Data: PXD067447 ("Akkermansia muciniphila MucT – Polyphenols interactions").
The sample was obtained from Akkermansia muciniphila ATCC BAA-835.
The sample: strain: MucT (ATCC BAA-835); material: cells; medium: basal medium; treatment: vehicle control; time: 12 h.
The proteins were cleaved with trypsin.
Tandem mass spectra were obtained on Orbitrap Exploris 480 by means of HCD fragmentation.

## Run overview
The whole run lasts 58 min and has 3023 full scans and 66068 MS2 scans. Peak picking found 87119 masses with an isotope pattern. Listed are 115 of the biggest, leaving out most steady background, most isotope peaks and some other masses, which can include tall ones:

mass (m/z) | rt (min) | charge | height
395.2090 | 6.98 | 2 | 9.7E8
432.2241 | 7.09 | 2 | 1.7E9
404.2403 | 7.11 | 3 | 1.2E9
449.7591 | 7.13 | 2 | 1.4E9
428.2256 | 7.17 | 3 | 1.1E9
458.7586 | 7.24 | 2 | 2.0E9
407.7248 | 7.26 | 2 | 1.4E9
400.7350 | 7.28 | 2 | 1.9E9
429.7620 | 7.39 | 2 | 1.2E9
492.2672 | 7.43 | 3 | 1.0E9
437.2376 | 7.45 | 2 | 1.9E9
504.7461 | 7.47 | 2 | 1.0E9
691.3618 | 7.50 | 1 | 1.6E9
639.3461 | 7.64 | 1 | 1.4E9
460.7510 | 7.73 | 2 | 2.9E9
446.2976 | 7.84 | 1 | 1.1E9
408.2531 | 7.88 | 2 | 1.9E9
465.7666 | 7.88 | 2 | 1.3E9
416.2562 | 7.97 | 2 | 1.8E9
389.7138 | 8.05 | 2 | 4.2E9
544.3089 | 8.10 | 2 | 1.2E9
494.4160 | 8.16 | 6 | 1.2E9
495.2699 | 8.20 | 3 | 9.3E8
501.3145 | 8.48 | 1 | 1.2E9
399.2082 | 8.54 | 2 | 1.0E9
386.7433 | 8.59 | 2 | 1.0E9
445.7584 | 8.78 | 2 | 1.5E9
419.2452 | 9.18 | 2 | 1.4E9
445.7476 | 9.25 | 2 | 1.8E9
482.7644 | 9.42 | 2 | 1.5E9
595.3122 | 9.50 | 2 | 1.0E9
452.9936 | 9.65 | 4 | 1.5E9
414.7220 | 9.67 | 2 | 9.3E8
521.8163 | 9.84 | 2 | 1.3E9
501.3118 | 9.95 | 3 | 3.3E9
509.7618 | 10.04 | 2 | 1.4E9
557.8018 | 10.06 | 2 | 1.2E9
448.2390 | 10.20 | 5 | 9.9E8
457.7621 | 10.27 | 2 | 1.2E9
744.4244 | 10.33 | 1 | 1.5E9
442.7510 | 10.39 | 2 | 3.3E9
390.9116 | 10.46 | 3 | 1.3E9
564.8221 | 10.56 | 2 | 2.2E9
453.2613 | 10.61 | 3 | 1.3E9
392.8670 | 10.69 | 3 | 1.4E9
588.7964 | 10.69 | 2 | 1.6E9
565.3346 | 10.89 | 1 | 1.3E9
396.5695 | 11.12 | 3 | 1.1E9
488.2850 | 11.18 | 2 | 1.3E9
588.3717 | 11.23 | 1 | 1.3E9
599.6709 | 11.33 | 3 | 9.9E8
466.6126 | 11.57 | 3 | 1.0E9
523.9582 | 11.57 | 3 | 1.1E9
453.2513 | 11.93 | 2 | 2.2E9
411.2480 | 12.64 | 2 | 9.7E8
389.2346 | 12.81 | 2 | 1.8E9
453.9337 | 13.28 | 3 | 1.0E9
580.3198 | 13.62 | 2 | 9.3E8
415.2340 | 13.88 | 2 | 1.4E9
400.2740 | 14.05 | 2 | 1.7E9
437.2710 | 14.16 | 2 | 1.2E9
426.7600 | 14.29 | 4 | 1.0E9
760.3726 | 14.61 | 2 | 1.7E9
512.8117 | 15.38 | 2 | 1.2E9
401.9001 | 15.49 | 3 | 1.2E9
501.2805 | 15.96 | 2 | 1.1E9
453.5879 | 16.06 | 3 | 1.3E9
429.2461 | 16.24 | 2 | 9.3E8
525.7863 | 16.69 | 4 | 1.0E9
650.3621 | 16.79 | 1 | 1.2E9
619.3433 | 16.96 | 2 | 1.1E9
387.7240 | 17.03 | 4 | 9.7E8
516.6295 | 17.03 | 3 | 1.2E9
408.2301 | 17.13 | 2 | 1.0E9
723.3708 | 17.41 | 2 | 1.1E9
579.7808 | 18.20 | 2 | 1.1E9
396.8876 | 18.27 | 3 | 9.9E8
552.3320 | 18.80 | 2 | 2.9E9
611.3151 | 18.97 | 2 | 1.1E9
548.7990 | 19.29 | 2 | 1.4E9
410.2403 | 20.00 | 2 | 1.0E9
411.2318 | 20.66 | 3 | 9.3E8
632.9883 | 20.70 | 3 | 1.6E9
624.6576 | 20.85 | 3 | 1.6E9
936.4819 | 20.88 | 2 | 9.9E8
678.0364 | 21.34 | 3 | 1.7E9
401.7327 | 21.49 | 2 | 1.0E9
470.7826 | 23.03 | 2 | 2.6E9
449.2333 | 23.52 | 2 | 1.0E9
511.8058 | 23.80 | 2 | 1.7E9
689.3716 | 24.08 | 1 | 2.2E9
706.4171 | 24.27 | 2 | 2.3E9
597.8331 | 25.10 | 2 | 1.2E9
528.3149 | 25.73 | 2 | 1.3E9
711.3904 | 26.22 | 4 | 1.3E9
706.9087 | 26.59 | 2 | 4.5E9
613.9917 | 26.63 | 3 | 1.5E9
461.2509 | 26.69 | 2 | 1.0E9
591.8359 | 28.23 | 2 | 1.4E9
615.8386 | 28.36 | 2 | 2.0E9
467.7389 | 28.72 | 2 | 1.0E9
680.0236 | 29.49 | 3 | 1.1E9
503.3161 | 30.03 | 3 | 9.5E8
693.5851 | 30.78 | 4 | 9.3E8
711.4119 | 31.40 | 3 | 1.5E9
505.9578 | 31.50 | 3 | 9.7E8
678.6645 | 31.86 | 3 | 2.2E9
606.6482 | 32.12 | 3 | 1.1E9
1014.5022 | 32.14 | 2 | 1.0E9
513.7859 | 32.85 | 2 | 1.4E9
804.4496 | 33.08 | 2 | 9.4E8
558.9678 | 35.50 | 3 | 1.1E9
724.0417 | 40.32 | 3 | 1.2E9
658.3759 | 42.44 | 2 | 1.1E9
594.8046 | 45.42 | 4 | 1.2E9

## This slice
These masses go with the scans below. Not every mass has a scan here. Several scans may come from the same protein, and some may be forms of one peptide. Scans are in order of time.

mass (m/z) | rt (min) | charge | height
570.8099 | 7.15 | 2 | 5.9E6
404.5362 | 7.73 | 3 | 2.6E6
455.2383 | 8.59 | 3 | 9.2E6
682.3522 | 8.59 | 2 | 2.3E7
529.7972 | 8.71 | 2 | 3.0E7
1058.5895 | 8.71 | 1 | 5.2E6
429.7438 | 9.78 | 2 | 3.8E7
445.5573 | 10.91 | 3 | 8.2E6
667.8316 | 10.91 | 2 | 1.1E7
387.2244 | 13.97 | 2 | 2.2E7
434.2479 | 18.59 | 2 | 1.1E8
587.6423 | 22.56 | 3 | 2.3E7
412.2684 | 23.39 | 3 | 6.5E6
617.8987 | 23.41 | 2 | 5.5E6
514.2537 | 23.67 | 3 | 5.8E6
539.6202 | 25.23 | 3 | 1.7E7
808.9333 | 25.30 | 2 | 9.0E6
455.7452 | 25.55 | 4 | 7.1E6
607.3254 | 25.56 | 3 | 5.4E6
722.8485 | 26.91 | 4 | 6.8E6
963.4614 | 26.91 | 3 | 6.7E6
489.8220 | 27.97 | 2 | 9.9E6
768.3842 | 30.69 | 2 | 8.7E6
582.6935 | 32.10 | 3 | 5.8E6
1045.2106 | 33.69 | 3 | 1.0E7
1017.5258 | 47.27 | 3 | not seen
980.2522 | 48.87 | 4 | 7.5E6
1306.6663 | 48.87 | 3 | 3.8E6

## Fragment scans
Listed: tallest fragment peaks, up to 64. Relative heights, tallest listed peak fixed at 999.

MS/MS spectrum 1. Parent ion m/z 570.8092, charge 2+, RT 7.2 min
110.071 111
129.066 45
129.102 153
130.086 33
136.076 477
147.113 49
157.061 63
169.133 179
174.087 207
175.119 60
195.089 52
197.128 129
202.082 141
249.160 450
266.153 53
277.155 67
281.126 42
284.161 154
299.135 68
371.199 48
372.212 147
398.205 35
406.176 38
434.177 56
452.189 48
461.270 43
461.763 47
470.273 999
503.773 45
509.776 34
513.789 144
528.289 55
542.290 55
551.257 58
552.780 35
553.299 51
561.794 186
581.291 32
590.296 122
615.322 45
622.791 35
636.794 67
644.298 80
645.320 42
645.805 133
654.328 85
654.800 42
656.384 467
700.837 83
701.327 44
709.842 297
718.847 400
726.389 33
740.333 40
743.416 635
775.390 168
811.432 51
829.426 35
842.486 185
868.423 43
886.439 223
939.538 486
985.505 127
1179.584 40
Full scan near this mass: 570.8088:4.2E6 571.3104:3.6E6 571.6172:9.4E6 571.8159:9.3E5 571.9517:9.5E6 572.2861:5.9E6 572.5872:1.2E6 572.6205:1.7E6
Leading candidate: NSPVSPQQRK [0.99]
Source protein: Alpha-2-macroglobulin domain protein (Amuc_1565, B2ULJ9)
Peak identities:
* 147.113 = y1
* 656.384 = y5
* 743.416 = y6
* 372.212 = y6++
* 842.486 = y7
* 939.538 = y8
* 470.273 = y8++
* 513.789 = y9++
* 202.082 = b2
* 299.135 = b3
* 398.205 = b4
* 129.102 = y1-H2O
* 130.086 = y1-NH3
* 726.389 = y6-NH3
* 461.270 = y8-H2O++
* 461.763 = y8-NH3++
* 281.126 = b3-H2O
* 174.087 = a2
* 169.133 = internal PV-CO
* 197.128 = internal PV
* 266.153 = internal SPV-H2O
* 284.161 = internal SPV
Further peaks fit a co-eluting peptide: YIEQGHVGGKGSESHK [z=3] - b2 277.155, y6 644.298, y9 886.439, y10 985.505, y12 1179.584

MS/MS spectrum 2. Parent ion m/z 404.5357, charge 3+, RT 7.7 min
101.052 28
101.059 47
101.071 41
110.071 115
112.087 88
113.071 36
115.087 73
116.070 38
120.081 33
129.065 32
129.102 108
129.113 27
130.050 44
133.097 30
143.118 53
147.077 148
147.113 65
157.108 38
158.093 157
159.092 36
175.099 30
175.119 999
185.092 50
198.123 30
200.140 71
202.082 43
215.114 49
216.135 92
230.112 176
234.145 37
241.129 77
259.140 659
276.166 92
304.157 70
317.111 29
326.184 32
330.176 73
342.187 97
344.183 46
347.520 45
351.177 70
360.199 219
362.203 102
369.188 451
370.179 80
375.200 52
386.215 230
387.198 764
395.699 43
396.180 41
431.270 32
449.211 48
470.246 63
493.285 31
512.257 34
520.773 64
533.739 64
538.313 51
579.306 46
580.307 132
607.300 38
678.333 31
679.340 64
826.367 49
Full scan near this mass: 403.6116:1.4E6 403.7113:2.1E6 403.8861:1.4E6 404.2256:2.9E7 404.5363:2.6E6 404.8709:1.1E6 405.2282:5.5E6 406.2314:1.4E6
Leading candidate: KWAAENHAER [0.99]
Source protein: Sulfatase (Amuc_0565, B2UPC5)
Peak identities:
* 175.119 = y1
* 304.157 = y2
* 375.200 = y3
* 512.257 = y4
* 826.367 = y7
* 449.211 = y8++
* 158.093 = b2++
* 386.215 = b3
* 157.108 = y1-H2O
* 533.739 = y9-NH3++
* 369.188 = b3-NH3
* 110.071 = imm. H
* 112.087 = imm. R-NH3
* 129.113 = imm. R
* 159.092 = imm. W

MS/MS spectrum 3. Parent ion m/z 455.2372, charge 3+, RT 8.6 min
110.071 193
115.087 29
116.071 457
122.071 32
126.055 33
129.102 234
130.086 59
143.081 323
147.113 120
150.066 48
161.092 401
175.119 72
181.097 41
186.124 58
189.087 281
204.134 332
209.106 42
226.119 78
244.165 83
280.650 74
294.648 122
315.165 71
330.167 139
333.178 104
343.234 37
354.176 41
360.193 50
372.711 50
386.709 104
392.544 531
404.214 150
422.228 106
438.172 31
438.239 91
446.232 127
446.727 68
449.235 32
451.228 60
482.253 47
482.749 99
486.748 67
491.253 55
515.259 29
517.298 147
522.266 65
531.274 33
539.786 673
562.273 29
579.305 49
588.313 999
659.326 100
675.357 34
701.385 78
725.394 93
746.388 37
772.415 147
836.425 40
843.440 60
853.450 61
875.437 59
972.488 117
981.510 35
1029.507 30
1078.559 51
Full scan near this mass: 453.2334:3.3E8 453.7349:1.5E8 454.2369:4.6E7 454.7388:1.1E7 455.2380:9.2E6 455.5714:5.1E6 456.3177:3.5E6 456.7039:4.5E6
Leading candidate: STPPQQHALAEGK [0.99]
Source protein: Alpha-2-macroglobulin domain protein (Amuc_1565, B2ULJ9)
Peak identities:
* 147.113 = y1
* 204.134 = y2
* 333.178 = y3
* 404.214 = y4
* 517.298 = y5
* 725.394 = y7
* 853.450 = y8
* 981.510 = y9
* 1078.559 = y10
* 539.786 = y10++
* 360.193 = y10+++
* 588.313 = y11++
* 392.544 = y11+++
* 189.087 = b2
* 129.102 = y1-H2O
* 130.086 = y1-NH3
* 186.124 = y2-H2O
* 315.165 = y3-H2O
* 836.425 = y8-NH3
* 482.253 = y9-H2O++
* 482.749 = y9-NH3++
* 531.274 = y10-NH3++
* 579.305 = y11-H2O++
* 161.092 = a2
* 449.235 = precursor-H2O+++
* 226.119 = internal PQ
* 354.176 = internal PQQ
* 451.228 = internal PPQQ
* 562.273 = internal PQQHA
* 659.326 = internal PPQQHA
* 675.357 = internal PQQHAL
* 110.071 = imm. H

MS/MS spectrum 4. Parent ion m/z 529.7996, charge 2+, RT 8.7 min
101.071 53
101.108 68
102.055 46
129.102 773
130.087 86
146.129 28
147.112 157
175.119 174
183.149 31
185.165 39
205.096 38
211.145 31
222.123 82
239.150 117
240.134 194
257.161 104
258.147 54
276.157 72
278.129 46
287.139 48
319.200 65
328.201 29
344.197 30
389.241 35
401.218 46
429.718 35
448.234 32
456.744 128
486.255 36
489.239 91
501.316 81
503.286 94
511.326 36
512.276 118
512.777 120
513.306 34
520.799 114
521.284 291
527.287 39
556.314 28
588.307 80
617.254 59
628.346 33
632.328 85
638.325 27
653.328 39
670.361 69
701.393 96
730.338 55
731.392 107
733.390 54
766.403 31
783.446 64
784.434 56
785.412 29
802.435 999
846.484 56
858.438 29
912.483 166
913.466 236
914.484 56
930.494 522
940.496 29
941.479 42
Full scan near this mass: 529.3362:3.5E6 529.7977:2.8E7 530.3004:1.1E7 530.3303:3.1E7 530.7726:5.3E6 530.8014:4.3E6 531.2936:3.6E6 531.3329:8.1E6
Leading candidate: KQAVENLEK [0.99]
Source protein: Alpha-2-macroglobulin domain protein (Amuc_1565, B2ULJ9)
Peak identities:
* 147.112 = y1
* 276.157 = y2
* 389.241 = y3
* 503.286 = y4
* 632.328 = y5
* 731.392 = y6
* 802.435 = y7
* 930.494 = y8
* 257.161 = b2
* 328.201 = b3
* 556.314 = b5
* 670.361 = b6
* 783.446 = b7
* 912.483 = b8
* 456.744 = b8++
* 129.102 = y1-H2O
* 130.087 = y1-NH3
* 258.147 = y2-H2O
* 486.255 = y4-NH3
* 784.434 = y7-H2O
* 785.412 = y7-NH3
* 913.466 = y8-NH3
* 239.150 = b2-H2O
* 240.134 = b2-NH3
* 653.328 = b6-NH3
* 766.403 = b7-NH3
* 448.234 = b8-NH3++
* 101.108 = a1
* 520.799 = precursor-H2O++
* 521.284 = precursor-NH3++
* 101.071 = imm. Q
* 102.055 = imm. E

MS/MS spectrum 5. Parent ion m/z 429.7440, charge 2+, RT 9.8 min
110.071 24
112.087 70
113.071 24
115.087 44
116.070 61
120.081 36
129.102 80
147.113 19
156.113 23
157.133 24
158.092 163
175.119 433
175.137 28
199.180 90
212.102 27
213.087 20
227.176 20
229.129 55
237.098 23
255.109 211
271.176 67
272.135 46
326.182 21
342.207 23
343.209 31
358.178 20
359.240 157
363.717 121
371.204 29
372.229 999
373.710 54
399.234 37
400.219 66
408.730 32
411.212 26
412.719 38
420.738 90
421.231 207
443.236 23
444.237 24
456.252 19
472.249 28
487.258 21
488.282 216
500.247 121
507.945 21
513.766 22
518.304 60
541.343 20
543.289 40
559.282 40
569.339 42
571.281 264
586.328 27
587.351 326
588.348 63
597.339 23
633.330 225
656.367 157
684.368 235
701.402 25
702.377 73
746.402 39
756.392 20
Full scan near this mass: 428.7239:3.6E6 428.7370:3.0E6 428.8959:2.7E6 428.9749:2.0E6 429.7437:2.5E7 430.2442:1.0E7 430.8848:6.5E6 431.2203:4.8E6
Leading candidate: DRVEALR [0.99]
Source protein: Alpha-2-macroglobulin domain protein (Amuc_1565, B2ULJ9)
Peak identities:
* 175.119 = y1
* 359.240 = y3
* 488.282 = y4
* 587.351 = y5
* 372.229 = y6++
* 272.135 = b2
* 371.204 = b3
* 500.247 = b4
* 571.281 = b5
* 684.368 = b6
* 158.092 = y1-NH3
* 271.176 = y2-NH3
* 569.339 = y5-H2O
* 363.717 = y6-NH3++
* 255.109 = b2-NH3
* 343.209 = a3
* 472.249 = a4
* 543.289 = a5
* 420.738 = precursor-H2O++
* 421.231 = precursor-NH3++
* 112.087 = imm. R-NH3

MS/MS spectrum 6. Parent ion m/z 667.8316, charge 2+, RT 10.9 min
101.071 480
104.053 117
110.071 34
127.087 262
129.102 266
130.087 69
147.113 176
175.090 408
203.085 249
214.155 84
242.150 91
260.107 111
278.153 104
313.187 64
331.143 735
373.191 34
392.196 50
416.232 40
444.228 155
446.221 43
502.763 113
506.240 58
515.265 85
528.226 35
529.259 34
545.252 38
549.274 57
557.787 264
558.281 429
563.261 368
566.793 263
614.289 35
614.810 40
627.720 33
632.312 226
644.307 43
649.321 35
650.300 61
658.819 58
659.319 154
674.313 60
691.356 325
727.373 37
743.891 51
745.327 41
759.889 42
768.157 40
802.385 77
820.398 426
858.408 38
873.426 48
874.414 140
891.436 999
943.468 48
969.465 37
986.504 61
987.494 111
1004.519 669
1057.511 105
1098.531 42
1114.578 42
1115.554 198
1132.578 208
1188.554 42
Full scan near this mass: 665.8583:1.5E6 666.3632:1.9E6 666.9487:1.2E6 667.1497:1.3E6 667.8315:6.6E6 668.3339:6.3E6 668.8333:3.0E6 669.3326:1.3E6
Leading candidate: AMQLAEKGNNMK [0.99]
Source protein: Alpha-2-macroglobulin domain protein (Amuc_1565, B2ULJ9)
Peak identities:
* 147.113 = y1
* 278.153 = y2
* 392.196 = y3
* 506.240 = y4
* 563.261 = y5
* 691.356 = y6
* 820.398 = y7
* 891.436 = y8
* 446.221 = y8++
* 1004.519 = y9
* 502.763 = y9++
* 1132.578 = y10
* 566.793 = y10++
* 632.312 = y11++
* 203.085 = b2
* 331.143 = b3
* 444.228 = b4
* 515.265 = b5
* 644.307 = b6
* 943.468 = b9
* 1057.511 = b10
* 529.259 = b10++
* 1188.554 = b11
* 129.102 = y1-H2O
* 130.087 = y1-NH3
* 802.385 = y7-H2O
* 873.426 = y8-H2O
* 874.414 = y8-NH3
* 986.504 = y9-H2O
* 987.494 = y9-NH3
* 1115.554 = y10-NH3
* 557.787 = y10-H2O++
* 558.281 = y10-NH3++
* 175.090 = a2
* 416.232 = a4
* 659.319 = precursor-NH3++
* 214.155 = internal QL-CO
* 242.150 = internal QL
* 260.107 = internal MQ
* 313.187 = internal QLA
* 373.191 = internal MQL
* 101.071 = imm. Q
* 104.053 = imm. M

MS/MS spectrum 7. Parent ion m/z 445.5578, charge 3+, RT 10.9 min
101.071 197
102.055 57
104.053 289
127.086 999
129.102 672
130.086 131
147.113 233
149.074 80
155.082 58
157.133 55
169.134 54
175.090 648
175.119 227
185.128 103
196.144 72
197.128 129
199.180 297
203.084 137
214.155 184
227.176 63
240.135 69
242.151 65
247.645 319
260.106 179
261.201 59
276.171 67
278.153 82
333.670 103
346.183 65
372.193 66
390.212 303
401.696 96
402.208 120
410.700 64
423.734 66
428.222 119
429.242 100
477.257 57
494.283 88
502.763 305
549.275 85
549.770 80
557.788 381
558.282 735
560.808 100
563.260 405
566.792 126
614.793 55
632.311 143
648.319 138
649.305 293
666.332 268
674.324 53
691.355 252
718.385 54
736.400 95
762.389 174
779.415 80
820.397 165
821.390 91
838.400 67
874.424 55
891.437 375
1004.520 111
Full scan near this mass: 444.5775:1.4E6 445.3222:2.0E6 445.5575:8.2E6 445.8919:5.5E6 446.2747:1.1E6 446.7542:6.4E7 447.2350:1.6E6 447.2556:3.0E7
The same neutral mass as scan 6, at another charge and at about the same time. The peaks in common include that scan's y5, y6, y7, y8, y9, y9++, y10++ and y11++.
Leading candidate: AMQLAEKGNNMK [0.99]
Source protein: Alpha-2-macroglobulin domain protein (Amuc_1565, B2ULJ9)
Peak identities:
* 147.113 = y1
* 278.153 = y2
* 563.260 = y5
* 691.355 = y6
* 346.183 = y6++
* 820.397 = y7
* 410.700 = y7++
* 891.437 = y8
* 1004.520 = y9
* 502.763 = y9++
* 566.792 = y10++
* 632.311 = y11++
* 203.084 = b2
* 129.102 = y1-H2O
* 130.086 = y1-NH3
* 674.324 = y6-NH3
* 401.696 = y7-H2O++
* 557.788 = y10-H2O++
* 558.282 = y10-NH3++
* 175.090 = a2
* 157.133 = internal LA-CO
* 185.128 = internal LA
* 214.155 = internal QL-CO
* 242.151 = internal QL
* 260.106 = internal MQ
* 101.071 = imm. Q
* 102.055 = imm. E
* 104.053 = imm. M

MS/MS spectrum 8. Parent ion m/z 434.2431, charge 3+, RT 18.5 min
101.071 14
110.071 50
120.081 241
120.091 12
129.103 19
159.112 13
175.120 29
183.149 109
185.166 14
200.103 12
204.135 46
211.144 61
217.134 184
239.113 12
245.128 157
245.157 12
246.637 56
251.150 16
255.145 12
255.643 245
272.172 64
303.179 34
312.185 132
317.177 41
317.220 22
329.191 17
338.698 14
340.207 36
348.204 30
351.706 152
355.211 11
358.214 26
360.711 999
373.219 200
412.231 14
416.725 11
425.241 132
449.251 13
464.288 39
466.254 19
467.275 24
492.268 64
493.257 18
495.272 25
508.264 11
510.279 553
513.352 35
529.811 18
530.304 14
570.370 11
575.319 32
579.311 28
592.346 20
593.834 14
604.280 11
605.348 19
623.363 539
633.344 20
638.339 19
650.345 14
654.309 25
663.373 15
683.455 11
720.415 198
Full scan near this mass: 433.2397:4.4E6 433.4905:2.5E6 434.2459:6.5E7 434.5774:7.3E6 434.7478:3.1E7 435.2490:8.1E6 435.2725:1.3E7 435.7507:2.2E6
Leading candidate: NQRPAAAQFLGK [0.90]
Source protein: Alpha-2-macroglobulin domain protein (Amuc_1565, B2ULJ9)
Peak identities:
* 204.135 = y2
* 317.220 = y3
* 159.112 = y3++
* 464.288 = y4
* 592.346 = y5
* 529.811 = y10++
* 593.834 = y11++
* 638.339 = b6
* 129.103 = y1-H2O
* 575.319 = y5-NH3
* 101.071 = imm. Q
* 120.081 = imm. F

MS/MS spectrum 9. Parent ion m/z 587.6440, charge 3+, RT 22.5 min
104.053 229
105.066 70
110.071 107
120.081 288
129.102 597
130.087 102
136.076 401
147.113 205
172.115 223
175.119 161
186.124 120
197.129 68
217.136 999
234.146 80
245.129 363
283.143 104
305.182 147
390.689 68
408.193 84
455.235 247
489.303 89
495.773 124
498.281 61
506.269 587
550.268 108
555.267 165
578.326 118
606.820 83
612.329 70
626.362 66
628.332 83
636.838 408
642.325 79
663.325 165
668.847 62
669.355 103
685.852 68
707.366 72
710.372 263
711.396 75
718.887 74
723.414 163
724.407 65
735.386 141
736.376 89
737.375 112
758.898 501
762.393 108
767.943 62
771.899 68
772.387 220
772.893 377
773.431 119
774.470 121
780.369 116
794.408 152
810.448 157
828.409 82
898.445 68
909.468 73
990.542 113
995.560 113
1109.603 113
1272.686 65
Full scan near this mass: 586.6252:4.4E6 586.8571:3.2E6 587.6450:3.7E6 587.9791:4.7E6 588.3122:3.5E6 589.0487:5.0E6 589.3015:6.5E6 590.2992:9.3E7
Leading candidate: MLPFYNGKSPHAIASK [0.99]
Source protein: Sulfatase (Amuc_0565, B2UPC5)
Peak identities:
* 147.113 = y1
* 234.146 = y2
* 305.182 = y3
* 489.303 = y5
* 626.362 = y6
* 723.414 = y7
* 810.448 = y8
* 995.560 = y10
* 498.281 = y10++
* 1109.603 = y11
* 1272.686 = y12
* 636.838 = y12++
* 710.372 = y13++
* 758.898 = y14++
* 506.269 = y14+++
* 245.129 = b2
* 129.102 = y1-H2O
* 130.087 = y1-NH3
* 628.332 = y12-NH3++
* 663.325 = b12-H2O++
* 217.136 = a2
* 186.124 = internal GK
* 408.193 = internal PFY
* 104.053 = imm. M
* 110.071 = imm. H
* 120.081 = imm. F
* 136.076 = imm. Y

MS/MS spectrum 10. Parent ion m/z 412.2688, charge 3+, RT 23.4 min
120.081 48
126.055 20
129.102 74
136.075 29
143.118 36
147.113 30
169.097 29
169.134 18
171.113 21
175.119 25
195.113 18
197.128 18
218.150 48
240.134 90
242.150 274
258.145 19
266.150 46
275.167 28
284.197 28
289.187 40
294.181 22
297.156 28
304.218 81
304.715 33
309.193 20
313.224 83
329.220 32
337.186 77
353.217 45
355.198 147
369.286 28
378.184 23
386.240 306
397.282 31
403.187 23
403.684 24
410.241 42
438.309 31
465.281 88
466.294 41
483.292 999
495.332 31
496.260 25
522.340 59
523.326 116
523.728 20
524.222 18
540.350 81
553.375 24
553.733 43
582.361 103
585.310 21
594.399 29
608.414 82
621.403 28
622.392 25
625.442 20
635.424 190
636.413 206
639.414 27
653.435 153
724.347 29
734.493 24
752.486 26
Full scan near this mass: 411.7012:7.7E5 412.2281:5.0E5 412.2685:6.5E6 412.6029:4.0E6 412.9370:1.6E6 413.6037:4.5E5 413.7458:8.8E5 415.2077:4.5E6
Leading candidate: QKLLGIVPPAAK [0.99]
Source protein: Sulfatase (Amuc_0565, B2UPC5)
Peak identities:
* 147.113 = y1
* 218.150 = y2
* 289.187 = y3
* 386.240 = y4
* 483.292 = y5
* 242.150 = y5++
* 582.361 = y6
* 540.350 = b5
* 653.435 = b6
* 129.102 = y1-H2O
* 240.134 = b2-NH3
* 120.081 = b2-H2O++
* 353.217 = b3-NH3
* 522.340 = b5-H2O
* 523.326 = b5-NH3
* 635.424 = b6-H2O
* 636.413 = b6-NH3
* 734.493 = b7-H2O
* 625.442 = a6
* 143.118 = internal LG-CO
* 169.097 = internal PA
* 169.134 = internal VP-CO
* 171.113 = internal LG
* 195.113 = internal PP
* 197.128 = internal VP
* 266.150 = internal PPA
* 284.197 = internal LLG
* 294.181 = internal VPP
* 337.186 = internal PPAA
* 397.282 = internal LLGI

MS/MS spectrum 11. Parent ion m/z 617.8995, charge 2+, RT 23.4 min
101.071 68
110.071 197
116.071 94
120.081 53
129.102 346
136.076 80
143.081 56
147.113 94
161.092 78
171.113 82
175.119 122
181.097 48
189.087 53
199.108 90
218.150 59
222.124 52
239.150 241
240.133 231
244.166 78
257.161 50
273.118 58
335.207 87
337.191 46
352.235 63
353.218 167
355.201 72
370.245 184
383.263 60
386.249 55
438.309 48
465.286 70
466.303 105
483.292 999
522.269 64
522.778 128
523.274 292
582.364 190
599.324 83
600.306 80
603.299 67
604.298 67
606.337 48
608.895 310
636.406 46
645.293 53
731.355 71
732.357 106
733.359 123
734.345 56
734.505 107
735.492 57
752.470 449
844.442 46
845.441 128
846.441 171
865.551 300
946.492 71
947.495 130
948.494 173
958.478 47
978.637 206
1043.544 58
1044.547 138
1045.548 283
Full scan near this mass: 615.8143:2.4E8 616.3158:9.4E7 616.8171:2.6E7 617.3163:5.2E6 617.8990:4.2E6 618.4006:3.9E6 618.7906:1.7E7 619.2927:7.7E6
The same neutral mass as scan 10, in a different charge state and at about the same time. The peaks in common include that scan's y1, y2, y5 and y6.
Leading candidate: QKLLGIVPPAAK [0.99]
Source protein: Sulfatase (Amuc_0565, B2UPC5)
Peak identities:
* 147.113 = y1
* 218.150 = y2
* 483.292 = y5
* 582.364 = y6
* 752.470 = y8
* 865.551 = y9
* 978.637 = y10
* 257.161 = b2
* 370.245 = b3
* 129.102 = y1-H2O
* 239.150 = b2-H2O
* 240.133 = b2-NH3
* 352.235 = b3-H2O
* 353.218 = b3-NH3
* 466.303 = b4-NH3
* 636.406 = b6-NH3
* 101.071 = a1
* 608.895 = precursor-H2O++
* 143.081 = internal AA
* 171.113 = internal LG
* 383.263 = internal LGIV

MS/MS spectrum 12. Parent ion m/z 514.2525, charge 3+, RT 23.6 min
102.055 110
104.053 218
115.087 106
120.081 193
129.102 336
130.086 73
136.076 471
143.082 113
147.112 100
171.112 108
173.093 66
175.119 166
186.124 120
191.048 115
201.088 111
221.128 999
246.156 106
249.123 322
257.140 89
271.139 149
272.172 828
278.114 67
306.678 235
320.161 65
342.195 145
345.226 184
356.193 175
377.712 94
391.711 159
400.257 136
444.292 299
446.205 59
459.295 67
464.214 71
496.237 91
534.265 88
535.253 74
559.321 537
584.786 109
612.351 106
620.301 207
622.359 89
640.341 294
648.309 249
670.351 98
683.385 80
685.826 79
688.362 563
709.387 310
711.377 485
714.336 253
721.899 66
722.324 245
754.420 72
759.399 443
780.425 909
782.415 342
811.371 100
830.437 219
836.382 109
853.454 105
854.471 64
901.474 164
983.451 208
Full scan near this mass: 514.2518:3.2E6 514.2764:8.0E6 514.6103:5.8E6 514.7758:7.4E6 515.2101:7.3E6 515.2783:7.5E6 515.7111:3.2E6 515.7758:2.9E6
Leading candidate: LGMAGKFNPEGYEK [0.99]
Source protein: Sulfatase (Amuc_0565, B2UPC5)
Peak identities:
* 147.112 = y1
* 496.237 = y4
* 722.324 = y6
* 836.382 = y7
* 983.451 = y8
* 584.786 = y10++
* 620.301 = y11++
* 685.826 = y12++
* 714.336 = y13++
* 171.112 = b2
* 129.102 = y1-H2O
* 130.086 = y1-NH3
* 271.139 = b6-NH3++
* 688.362 = b7-NH3
* 102.055 = imm. E
* 104.053 = imm. M
* 120.081 = imm. F
* 136.076 = imm. Y
Further peaks fit a co-eluting peptide: TFASYAAAVK [z=2] - b2 249.123, b3 320.161, y5 459.295, y6 622.359, y7 709.387, y8 780.425

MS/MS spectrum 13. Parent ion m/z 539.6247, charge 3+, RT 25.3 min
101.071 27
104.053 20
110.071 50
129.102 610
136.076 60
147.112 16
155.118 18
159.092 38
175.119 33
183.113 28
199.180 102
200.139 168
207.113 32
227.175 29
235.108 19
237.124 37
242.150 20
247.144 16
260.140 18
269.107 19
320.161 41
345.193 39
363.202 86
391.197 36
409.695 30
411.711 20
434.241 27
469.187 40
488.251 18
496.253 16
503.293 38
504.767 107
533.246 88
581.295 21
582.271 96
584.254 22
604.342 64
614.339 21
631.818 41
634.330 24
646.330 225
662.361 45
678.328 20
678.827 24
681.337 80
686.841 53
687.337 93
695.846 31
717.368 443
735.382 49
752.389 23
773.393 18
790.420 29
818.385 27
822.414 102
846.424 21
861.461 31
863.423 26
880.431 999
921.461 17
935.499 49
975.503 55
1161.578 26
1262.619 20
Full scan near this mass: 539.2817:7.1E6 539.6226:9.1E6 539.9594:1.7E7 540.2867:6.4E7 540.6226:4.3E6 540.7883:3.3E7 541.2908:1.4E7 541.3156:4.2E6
Leading candidate: ILQTWNAQSWNKK [0.90]
Source protein: Alpha-2-macroglobulin domain protein (Amuc_1565, B2ULJ9)
Peak identities:
* 147.112 = y1
* 662.361 = y5
* 790.420 = y6
* 861.461 = y7
* 975.503 = y8
* 488.251 = y8++
* 1161.578 = y9
* 581.295 = y9++
* 1262.619 = y10
* 631.818 = y10++
* 695.846 = y11++
* 752.389 = y12++
* 227.175 = b2
* 129.102 = y1-H2O
* 773.393 = y6-NH3
* 686.841 = y11-H2O++
* 687.337 = y11-NH3++
* 199.180 = a2
* 101.071 = imm. Q
* 159.092 = imm. W
Further peaks fit a co-eluting peptide: HMEAIVLSMTAKER [z=3] - y1 175.119, b2 269.107, b4 469.187, y4 503.293, b5 582.271, y5 604.342, b6 681.337, y6 735.382, y7 822.414, y8 935.499

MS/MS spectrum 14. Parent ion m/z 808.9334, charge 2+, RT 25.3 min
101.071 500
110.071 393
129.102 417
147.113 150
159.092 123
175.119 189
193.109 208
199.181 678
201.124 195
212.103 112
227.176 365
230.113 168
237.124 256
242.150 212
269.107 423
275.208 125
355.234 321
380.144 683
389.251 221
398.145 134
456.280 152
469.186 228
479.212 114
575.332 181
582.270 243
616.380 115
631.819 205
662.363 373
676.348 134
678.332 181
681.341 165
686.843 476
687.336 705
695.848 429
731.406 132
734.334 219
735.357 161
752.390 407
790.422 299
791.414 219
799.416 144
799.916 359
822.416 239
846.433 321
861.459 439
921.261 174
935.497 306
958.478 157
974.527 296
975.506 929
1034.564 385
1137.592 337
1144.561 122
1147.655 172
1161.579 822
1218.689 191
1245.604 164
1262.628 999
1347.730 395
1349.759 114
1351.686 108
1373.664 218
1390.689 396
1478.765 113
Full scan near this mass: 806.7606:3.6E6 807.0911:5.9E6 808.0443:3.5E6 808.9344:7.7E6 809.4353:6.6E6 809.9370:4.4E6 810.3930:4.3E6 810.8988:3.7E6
Same neutral mass as scan 13, at another charge and at about the same time. The peaks in common include scan 13's y6, y7, y8, y9, y10, y10++, y11++ and y12++.
Leading candidate: ILQTWNAQSWNKK [0.99]
Source protein: Alpha-2-macroglobulin domain protein (Amuc_1565, B2ULJ9)
Peak identities:
* 147.113 = y1
* 275.208 = y2
* 389.251 = y3
* 575.332 = y4
* 662.363 = y5
* 790.422 = y6
* 861.459 = y7
* 975.506 = y8
* 1161.579 = y9
* 1262.628 = y10
* 631.819 = y10++
* 1390.689 = y11
* 695.848 = y11++
* 752.390 = y12++
* 227.176 = b2
* 355.234 = b3
* 456.280 = b4
* 129.102 = y1-H2O
* 958.478 = y8-NH3
* 1144.561 = y9-NH3
* 1245.604 = y10-NH3
* 1373.664 = y11-NH3
* 686.843 = y11-H2O++
* 687.336 = y11-NH3++
* 199.181 = a2
* 212.103 = internal QT-H2O
* 230.113 = internal QT
* 242.150 = internal LQ
* 101.071 = imm. Q
* 159.092 = imm. W
Further peaks fit a co-eluting peptide: HMEAIVLSMTAKER [z=2] - y1 175.119, b2 269.107, b4 469.186, b5 582.270, b6 681.341, y7 822.416, y8 935.497, y9 1034.564, y10 1147.655, y11 1218.689, y12 1347.730, y13 1478.765

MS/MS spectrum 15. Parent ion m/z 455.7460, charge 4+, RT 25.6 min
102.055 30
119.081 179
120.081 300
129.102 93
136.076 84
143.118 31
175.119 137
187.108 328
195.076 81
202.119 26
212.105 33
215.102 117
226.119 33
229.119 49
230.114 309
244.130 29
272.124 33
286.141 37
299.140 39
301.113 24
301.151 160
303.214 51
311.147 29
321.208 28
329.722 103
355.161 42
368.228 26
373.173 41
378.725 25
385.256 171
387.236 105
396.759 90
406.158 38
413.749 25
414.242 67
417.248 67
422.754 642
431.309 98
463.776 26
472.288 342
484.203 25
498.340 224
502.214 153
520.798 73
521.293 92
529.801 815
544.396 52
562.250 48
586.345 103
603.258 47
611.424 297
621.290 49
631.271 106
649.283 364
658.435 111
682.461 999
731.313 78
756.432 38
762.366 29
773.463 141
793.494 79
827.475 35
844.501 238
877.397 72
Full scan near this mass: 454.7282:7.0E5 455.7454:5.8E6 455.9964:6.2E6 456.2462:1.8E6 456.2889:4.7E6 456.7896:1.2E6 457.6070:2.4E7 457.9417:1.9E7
Leading candidate: DKEEFLDVADNLKKR [0.99]
Source protein: Alpha-2-macroglobulin domain protein (Amuc_1565, B2ULJ9)
Peak identities:
* 175.119 = y1
* 303.214 = y2
* 431.309 = y3
* 544.396 = y4
* 658.435 = y5
* 329.722 = y5++
* 773.463 = y6
* 387.236 = y6++
* 844.501 = y7
* 422.754 = y7++
* 472.288 = y8++
* 529.801 = y9++
* 586.345 = y10++
* 244.130 = b2
* 373.173 = b3
* 502.214 = b4
* 649.283 = b5
* 762.366 = b6
* 877.397 = b7
* 321.208 = y5-NH3++
* 756.432 = y6-NH3
* 378.725 = y6-NH3++
* 827.475 = y7-NH3
* 413.749 = y7-H2O++
* 414.242 = y7-NH3++
* 463.776 = y8-NH3++
* 520.798 = y9-H2O++
* 521.293 = y9-NH3++
* 226.119 = b2-H2O
* 355.161 = b3-H2O
* 484.203 = b4-H2O
* 631.271 = b5-H2O
* 621.290 = a5
* 187.108 = internal DV-CO
* 215.102 = internal DV
* 229.119 = internal LD
* 286.141 = internal DVA
* 301.113 = internal ADN
* 406.158 = internal EEF
* 102.055 = imm. E
* 120.081 = imm. F
Further peaks fit a co-eluting peptide: TQAILPLR [z=2] - b2 230.114, b3 301.151, y3 385.256, y4 498.340, y5 611.424, y6 682.461

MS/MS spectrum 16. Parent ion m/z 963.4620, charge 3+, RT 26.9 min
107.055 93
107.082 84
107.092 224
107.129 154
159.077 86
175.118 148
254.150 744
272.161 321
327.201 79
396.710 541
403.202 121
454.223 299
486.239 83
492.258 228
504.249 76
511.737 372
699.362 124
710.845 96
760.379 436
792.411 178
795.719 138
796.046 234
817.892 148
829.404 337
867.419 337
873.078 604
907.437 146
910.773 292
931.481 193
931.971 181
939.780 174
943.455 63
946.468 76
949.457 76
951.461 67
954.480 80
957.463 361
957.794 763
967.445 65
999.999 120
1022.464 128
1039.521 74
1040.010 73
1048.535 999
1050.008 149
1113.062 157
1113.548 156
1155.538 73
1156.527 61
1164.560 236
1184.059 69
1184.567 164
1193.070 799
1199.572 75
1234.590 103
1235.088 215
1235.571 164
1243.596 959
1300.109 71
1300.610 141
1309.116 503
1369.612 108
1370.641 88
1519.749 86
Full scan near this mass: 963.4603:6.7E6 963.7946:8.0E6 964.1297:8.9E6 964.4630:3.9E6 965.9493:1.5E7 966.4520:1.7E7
Leading candidate: ASIMTGCEPHKVDVGLLDDDSGRPGYR [0.99]
Source protein: Sulfatase (Amuc_0565, B2UPC5)
Peak identities:
* 175.118 = y1
* 492.258 = y4
* 792.411 = y7
* 396.710 = y7++
* 907.437 = y8
* 454.223 = y8++
* 1022.464 = y9
* 511.737 = y9++
* 710.845 = y13++
* 1519.749 = y14
* 760.379 = y14++
* 817.892 = y15++
* 867.419 = y16++
* 931.481 = y17++
* 999.999 = y18++
* 1048.535 = y19++
* 1113.062 = y20++
* 1164.560 = y21++
* 1193.070 = y22++
* 1243.596 = y23++
* 1309.116 = y24++
* 873.078 = y24+++
* 910.773 = y25+++
* 939.780 = y26+++
* 159.077 = b2
* 272.161 = b3
* 403.202 = b4
* 504.249 = b5
* 1155.538 = b11
* 1369.612 = b13
* 1039.521 = y19-H2O++
* 1040.010 = y19-NH3++
* 1184.059 = y22-H2O++
* 1184.567 = y22-NH3++
* 1234.590 = y23-H2O++
* 1235.088 = y23-NH3++
* 1300.109 = y24-H2O++
* 1300.610 = y24-NH3++
* 254.150 = b3-H2O
* 486.239 = b5-H2O
* 957.463 = precursor-H2O+++
* 957.794 = precursor-NH3+++

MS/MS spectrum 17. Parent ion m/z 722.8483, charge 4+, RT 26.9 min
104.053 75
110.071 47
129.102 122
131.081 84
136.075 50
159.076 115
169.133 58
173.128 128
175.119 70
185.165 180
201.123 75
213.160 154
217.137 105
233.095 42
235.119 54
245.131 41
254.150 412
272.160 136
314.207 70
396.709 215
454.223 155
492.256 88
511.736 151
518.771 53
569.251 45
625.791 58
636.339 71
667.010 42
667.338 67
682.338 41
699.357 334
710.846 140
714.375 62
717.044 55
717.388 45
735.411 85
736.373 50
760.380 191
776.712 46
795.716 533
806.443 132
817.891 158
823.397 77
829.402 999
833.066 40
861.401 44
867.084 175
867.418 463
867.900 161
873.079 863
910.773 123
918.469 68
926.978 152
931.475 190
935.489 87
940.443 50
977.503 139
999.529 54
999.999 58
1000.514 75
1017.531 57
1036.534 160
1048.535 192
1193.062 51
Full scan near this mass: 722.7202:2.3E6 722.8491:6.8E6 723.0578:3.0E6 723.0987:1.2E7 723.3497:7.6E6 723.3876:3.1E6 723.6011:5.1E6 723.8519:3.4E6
The same neutral mass as scan 16, at another charge and at about the same time. Shared peaks include that scan's y15++, y16++, y17++, y18++, y19++, y22++, y24+++ and y25+++.
Leading candidate: ASIMTGCEPHKVDVGLLDDDSGRPGYR [0.99]
Source protein: Sulfatase (Amuc_0565, B2UPC5)
Peak identities:
* 175.119 = y1
* 492.256 = y4
* 396.709 = y7++
* 454.223 = y8++
* 511.736 = y9++
* 569.251 = y10++
* 625.791 = y11++
* 682.338 = y12++
* 710.846 = y13++
* 760.380 = y14++
* 817.891 = y15++
* 867.418 = y16++
* 931.475 = y17++
* 999.999 = y18++
* 667.010 = y18+++
* 1048.535 = y19++
* 699.357 = y19+++
* 776.712 = y21+++
* 1193.062 = y22++
* 795.716 = y22+++
* 829.402 = y23+++
* 873.079 = y24+++
* 910.773 = y25+++
* 159.076 = b2
* 272.160 = b3
* 254.150 = b3-H2O
* 131.081 = a2
* 173.128 = internal SI-CO
* 201.123 = internal SI
* 217.137 = internal IM-CO
* 233.095 = internal MT
* 235.119 = internal PH
* 245.131 = internal IM
* 104.053 = imm. M
* 110.071 = imm. H
* 136.075 = imm. Y
* 667.338 = y18+++ M+1

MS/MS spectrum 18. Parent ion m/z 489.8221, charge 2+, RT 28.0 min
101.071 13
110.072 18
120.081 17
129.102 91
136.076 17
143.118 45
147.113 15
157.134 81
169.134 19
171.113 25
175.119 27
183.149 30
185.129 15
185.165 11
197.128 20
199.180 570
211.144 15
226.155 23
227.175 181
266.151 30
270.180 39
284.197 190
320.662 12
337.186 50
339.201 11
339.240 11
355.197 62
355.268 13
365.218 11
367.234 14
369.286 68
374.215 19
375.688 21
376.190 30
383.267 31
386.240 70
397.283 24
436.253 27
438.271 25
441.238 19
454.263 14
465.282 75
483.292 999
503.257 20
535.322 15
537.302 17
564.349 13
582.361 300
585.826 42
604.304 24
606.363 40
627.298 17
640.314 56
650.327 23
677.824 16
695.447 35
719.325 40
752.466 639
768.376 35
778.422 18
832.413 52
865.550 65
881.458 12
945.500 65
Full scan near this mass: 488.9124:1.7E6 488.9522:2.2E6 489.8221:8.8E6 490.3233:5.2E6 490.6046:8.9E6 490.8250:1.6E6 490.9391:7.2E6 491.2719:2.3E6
Compared with scan 11, this peptide measures about 256.15 Da lighter. The peaks in common include scan 11's y1, y5, y6, y8 and y9.
Leading candidate: LLGIVPPAAK [0.99]
Source protein: Sulfatase (Amuc_0565, B2UPC5)
Peak identities:
* 147.113 = y1
* 386.240 = y4
* 483.292 = y5
* 582.361 = y6
* 695.447 = y7
* 752.466 = y8
* 865.550 = y9
* 227.175 = b2
* 284.197 = b3
* 397.283 = b4
* 129.102 = y1-H2O
* 199.180 = a2
* 369.286 = a4
* 143.118 = internal LG-CO
* 169.134 = internal VP-CO
* 171.113 = internal LG
* 197.128 = internal VP
* 266.151 = internal PPA
* 270.180 = internal GIV
* 337.186 = internal PPAA
* 365.218 = internal VPPA
* 367.234 = internal GIVP
* 383.267 = internal LGIV

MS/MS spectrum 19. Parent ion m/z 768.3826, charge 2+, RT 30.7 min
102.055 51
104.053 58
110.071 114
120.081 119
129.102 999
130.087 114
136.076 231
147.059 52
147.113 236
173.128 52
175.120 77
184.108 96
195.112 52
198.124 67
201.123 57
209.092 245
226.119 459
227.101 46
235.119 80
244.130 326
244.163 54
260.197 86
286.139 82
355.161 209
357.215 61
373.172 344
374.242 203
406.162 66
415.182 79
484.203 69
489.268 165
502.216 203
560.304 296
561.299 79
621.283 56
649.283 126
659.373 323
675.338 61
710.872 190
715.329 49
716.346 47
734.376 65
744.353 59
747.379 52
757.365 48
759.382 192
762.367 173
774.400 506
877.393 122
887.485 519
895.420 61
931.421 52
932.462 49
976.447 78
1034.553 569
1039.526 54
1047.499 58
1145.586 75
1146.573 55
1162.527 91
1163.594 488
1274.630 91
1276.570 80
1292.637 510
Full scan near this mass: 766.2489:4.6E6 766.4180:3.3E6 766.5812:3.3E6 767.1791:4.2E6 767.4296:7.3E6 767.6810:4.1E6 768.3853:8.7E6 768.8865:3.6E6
Relative to scan 15, this peptide measures about 284.20 Da lighter. Shared peaks include that scan's b2, b3, b4, b5, b6 and b7. Moved by the same mass: scan 15's y4 to 260.197 (y2 here), y5 to 374.242 (y3 here), y6 to 489.268 (y4 here), y7 to 560.304 (y5 here).
Leading candidate: DKEEFLDVADNLK [0.99]
Source protein: Alpha-2-macroglobulin domain protein (Amuc_1565, B2ULJ9)
Peak identities:
* 147.113 = y1
* 260.197 = y2
* 374.242 = y3
* 489.268 = y4
* 560.304 = y5
* 659.373 = y6
* 774.400 = y7
* 887.485 = y8
* 1034.553 = y9
* 1163.594 = y10
* 1292.637 = y11
* 710.872 = y12++
* 244.130 = b2
* 373.172 = b3
* 502.216 = b4
* 649.283 = b5
* 762.367 = b6
* 877.393 = b7
* 1047.499 = b9
* 1162.527 = b10
* 1276.570 = b11
* 129.102 = y1-H2O
* 130.087 = y1-NH3
* 357.215 = y3-NH3
* 1145.586 = y10-H2O
* 1146.573 = y10-NH3
* 1274.630 = y11-H2O
* 226.119 = b2-H2O
* 227.101 = b2-NH3
* 355.161 = b3-H2O
* 484.203 = b4-H2O
* 744.353 = b6-H2O
* 734.376 = a6
* 759.382 = precursor-H2O++
* 286.139 = internal DVA
* 406.162 = internal EEF
* 102.055 = imm. E
* 120.081 = imm. F

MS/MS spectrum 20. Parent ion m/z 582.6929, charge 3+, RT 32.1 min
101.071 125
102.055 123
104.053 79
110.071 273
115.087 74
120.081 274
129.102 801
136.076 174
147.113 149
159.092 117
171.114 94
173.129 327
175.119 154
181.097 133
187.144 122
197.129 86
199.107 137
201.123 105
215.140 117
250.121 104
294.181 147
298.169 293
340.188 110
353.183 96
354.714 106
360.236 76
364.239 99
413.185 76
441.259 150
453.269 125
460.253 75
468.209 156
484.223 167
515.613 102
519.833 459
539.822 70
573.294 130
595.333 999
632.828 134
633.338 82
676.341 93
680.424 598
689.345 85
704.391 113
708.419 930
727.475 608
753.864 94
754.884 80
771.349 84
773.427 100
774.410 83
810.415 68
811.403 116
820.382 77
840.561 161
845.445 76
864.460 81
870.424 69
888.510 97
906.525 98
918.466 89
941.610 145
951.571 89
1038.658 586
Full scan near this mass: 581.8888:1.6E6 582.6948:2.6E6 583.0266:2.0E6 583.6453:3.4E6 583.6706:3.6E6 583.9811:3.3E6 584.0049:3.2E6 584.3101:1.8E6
Leading candidate: GRLNPGIPTLPELLKK [0.90]
Source protein: Sulfatase (Amuc_0565, B2UPC5)
Peak identities:
* 147.113 = y1
* 727.475 = y6
* 364.239 = y6++
* 840.561 = y7
* 941.610 = y8
* 1038.658 = y9
* 519.833 = y9++
* 441.259 = b4
* 595.333 = b6
* 298.169 = b6++
* 708.419 = b7
* 354.714 = b7++
* 906.525 = b9
* 129.102 = y1-H2O
* 888.510 = b9-H2O
* 680.424 = a7
* 171.114 = internal GI
* 181.097 = internal PT-H2O
* 187.144 = internal TL-CO
* 197.129 = internal TL-H2O
* 199.107 = internal PT
* 215.140 = internal TL
* 340.188 = internal LPE
* 453.269 = internal LPEL
* 102.055 = imm. E

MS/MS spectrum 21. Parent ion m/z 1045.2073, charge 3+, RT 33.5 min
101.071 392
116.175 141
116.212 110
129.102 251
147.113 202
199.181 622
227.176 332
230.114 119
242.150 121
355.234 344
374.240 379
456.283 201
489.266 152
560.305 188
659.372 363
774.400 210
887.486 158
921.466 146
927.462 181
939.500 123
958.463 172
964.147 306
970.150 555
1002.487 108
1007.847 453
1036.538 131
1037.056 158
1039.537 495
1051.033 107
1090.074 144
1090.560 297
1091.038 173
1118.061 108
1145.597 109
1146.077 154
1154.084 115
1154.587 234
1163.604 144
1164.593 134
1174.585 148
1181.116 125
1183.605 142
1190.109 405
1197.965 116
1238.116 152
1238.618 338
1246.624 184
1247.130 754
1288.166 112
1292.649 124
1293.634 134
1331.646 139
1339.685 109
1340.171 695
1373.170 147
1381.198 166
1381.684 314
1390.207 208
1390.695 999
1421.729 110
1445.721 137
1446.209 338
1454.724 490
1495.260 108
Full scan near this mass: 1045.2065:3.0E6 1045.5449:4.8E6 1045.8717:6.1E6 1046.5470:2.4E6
Relative to scan 13, this peptide measures about 1516.75 Da heavier. Shared peaks include that scan's b2 and y1. Shifted by that mass, divided by the ion's charge: scan 13's y8++ to 1246.624 (y21++ here).
Leading candidate: ILQTWNAQSWNKKDKEEFLDVADNLK [0.99]
Source protein: Alpha-2-macroglobulin domain protein (Amuc_1565, B2ULJ9)
Peak identities:
* 147.113 = y1
* 374.240 = y3
* 489.266 = y4
* 560.305 = y5
* 659.372 = y6
* 774.400 = y7
* 887.486 = y8
* 1163.604 = y10
* 1292.649 = y11
* 1154.084 = y19++
* 1246.624 = y21++
* 227.176 = b2
* 355.234 = b3
* 456.283 = b4
* 1238.116 = b20++
* 129.102 = y1-H2O
* 1145.597 = y10-H2O
* 1381.198 = y23-H2O++
* 1381.684 = y23-NH3++
* 1445.721 = y24-NH3++
* 199.181 = a2
* 1039.537 = precursor-NH3+++
* 101.071 = imm. Q
* 1154.587 = y19++ M+1
* 1238.618 = b20++ M+1

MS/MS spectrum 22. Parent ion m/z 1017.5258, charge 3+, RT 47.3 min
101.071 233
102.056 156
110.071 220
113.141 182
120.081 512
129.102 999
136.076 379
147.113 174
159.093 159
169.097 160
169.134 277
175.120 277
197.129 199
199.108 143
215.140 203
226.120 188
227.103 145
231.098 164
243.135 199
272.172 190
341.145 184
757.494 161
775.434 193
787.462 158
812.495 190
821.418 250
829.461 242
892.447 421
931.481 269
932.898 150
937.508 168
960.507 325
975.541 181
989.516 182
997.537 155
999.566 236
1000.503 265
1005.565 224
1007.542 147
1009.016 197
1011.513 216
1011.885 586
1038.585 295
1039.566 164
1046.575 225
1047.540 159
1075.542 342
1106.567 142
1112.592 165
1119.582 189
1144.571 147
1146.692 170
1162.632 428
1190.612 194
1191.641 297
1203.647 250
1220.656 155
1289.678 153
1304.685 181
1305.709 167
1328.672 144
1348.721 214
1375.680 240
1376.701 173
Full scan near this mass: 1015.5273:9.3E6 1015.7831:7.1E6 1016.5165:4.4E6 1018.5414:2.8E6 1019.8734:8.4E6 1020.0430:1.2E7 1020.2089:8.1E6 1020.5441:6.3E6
Leading candidate: IASAVRITPEPDYYVNAANLAADEFLAR [0.90]
Source protein: Alpha-2-macroglobulin domain protein (Amuc_1565, B2ULJ9)
Peak identities:
* 175.120 = y1
* 821.418 = y7
* 892.447 = y8
* 1119.582 = y10
* 1190.612 = y11
* 1375.680 = y13
* 812.495 = b8
* 1038.585 = b10
* 1106.567 = b21-H2O++
* 1011.513 = precursor-H2O+++
* 102.056 = imm. E
* 120.081 = imm. F
* 136.076 = imm. Y

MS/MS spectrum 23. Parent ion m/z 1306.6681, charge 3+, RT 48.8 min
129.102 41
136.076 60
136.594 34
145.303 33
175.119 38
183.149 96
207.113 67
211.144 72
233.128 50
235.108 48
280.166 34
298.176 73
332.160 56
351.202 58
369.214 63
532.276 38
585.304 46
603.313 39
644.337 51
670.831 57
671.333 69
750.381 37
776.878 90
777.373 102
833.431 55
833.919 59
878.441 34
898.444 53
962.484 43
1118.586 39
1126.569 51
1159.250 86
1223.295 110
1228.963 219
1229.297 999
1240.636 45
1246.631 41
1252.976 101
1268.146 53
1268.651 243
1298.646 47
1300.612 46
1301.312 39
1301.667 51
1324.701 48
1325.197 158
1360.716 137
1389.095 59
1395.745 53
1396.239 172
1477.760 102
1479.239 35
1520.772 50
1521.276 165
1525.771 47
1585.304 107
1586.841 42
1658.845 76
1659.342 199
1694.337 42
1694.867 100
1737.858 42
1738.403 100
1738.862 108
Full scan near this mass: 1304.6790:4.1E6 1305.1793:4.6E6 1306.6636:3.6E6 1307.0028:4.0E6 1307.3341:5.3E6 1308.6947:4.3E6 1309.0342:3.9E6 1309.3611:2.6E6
Leading candidate: YAPLSAFQSYAALGNLTNLKELPDYVSREEASPFR [0.90]
Source protein: Alpha-2-macroglobulin domain protein (Amuc_1565, B2ULJ9)
Peak identities:
* 175.119 = y1
* 670.831 = y11++
* 776.878 = y13++
* 1268.146 = y22++
* 1324.701 = y23++
* 1520.772 = y27++
* 235.108 = b2
* 332.160 = b3
* 532.276 = b5
* 603.313 = b6
* 750.381 = b7
* 878.441 = b8
* 585.304 = b6-H2O
* 207.113 = a2
* 136.076 = imm. Y
* 671.333 = y11++ M+1
* 777.373 = y13++ M+1
* 1521.276 = y27++ M+1

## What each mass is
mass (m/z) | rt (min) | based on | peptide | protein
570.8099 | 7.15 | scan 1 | NSPVSPQQRK | Alpha-2-macroglobulin domain protein (B2ULJ9)
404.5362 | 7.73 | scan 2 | KWAAENHAER | Sulfatase (B2UPC5)
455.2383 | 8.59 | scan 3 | STPPQQHALAEGK | Alpha-2-macroglobulin domain protein (B2ULJ9)
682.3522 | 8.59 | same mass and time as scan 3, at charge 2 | STPPQQHALAEGK | Alpha-2-macroglobulin domain protein (B2ULJ9)
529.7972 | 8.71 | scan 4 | KQAVENLEK | Alpha-2-macroglobulin domain protein (B2ULJ9)
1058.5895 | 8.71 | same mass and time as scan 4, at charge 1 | KQAVENLEK | Alpha-2-macroglobulin domain protein (B2ULJ9)
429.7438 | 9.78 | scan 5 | DRVEALR | Alpha-2-macroglobulin domain protein (B2ULJ9)
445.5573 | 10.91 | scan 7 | AMQLAEKGNNMK | Alpha-2-macroglobulin domain protein (B2ULJ9)
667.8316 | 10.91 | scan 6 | AMQLAEKGNNMK | Alpha-2-macroglobulin domain protein (B2ULJ9)
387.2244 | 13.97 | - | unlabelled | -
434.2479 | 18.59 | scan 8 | NQRPAAAQFLGK | Alpha-2-macroglobulin domain protein (B2ULJ9)
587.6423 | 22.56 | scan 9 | MLPFYNGKSPHAIASK | Sulfatase (B2UPC5)
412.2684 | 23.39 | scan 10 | QKLLGIVPPAAK | Sulfatase (B2UPC5)
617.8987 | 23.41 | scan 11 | QKLLGIVPPAAK | Sulfatase (B2UPC5)
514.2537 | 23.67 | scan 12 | LGMAGKFNPEGYEK | Sulfatase (B2UPC5)
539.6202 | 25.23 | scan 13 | ILQTWNAQSWNKK | Alpha-2-macroglobulin domain protein (B2ULJ9)
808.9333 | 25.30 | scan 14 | ILQTWNAQSWNKK | Alpha-2-macroglobulin domain protein (B2ULJ9)
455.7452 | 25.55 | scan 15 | DKEEFLDVADNLKKR | Alpha-2-macroglobulin domain protein (B2ULJ9)
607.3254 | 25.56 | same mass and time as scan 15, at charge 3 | DKEEFLDVADNLKKR | Alpha-2-macroglobulin domain protein (B2ULJ9)
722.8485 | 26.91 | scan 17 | ASIMTGCEPHKVDVGLLDDDSGRPGYR | Sulfatase (B2UPC5)
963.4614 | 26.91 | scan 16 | ASIMTGCEPHKVDVGLLDDDSGRPGYR | Sulfatase (B2UPC5)
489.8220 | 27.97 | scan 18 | LLGIVPPAAK | Sulfatase (B2UPC5)
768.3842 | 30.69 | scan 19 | DKEEFLDVADNLK | Alpha-2-macroglobulin domain protein (B2ULJ9)
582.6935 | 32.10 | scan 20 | GRLNPGIPTLPELLKK | Sulfatase (B2UPC5)
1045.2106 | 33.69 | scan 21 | ILQTWNAQSWNKKDKEEFLDVADNLK | Alpha-2-macroglobulin domain protein (B2ULJ9)
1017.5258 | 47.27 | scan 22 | IASAVRITPEPDYYVNAANLAADEFLAR | Alpha-2-macroglobulin domain protein (B2ULJ9)
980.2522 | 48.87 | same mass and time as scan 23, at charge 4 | YAPLSAFQSYAALGNLTNLKELPDYVSREEASPFR | Alpha-2-macroglobulin domain protein (B2ULJ9)
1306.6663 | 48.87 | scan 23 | YAPLSAFQSYAALGNLTNLKELPDYVSREEASPFR | Alpha-2-macroglobulin domain protein (B2ULJ9)

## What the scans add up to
- Scans 1, 3, 4, 5, 6, 7, 8, 13, 14, 15, 19, 21, 22 and 23: 12 peptides of Alpha-2-macroglobulin domain protein (Amuc_1565, B2ULJ9). These scans cover residues 26-56, 161-167, 172-183, 203-237 and 364-431 of its 2125 residues.
- Scans 2, 9, 10, 11, 12, 16, 17, 18 and 20: 7 peptides of Sulfatase (Amuc_0565, B2UPC5). These scans cover residues 86-128, 239-254, 259-284 and 522-531 of its 542 residues.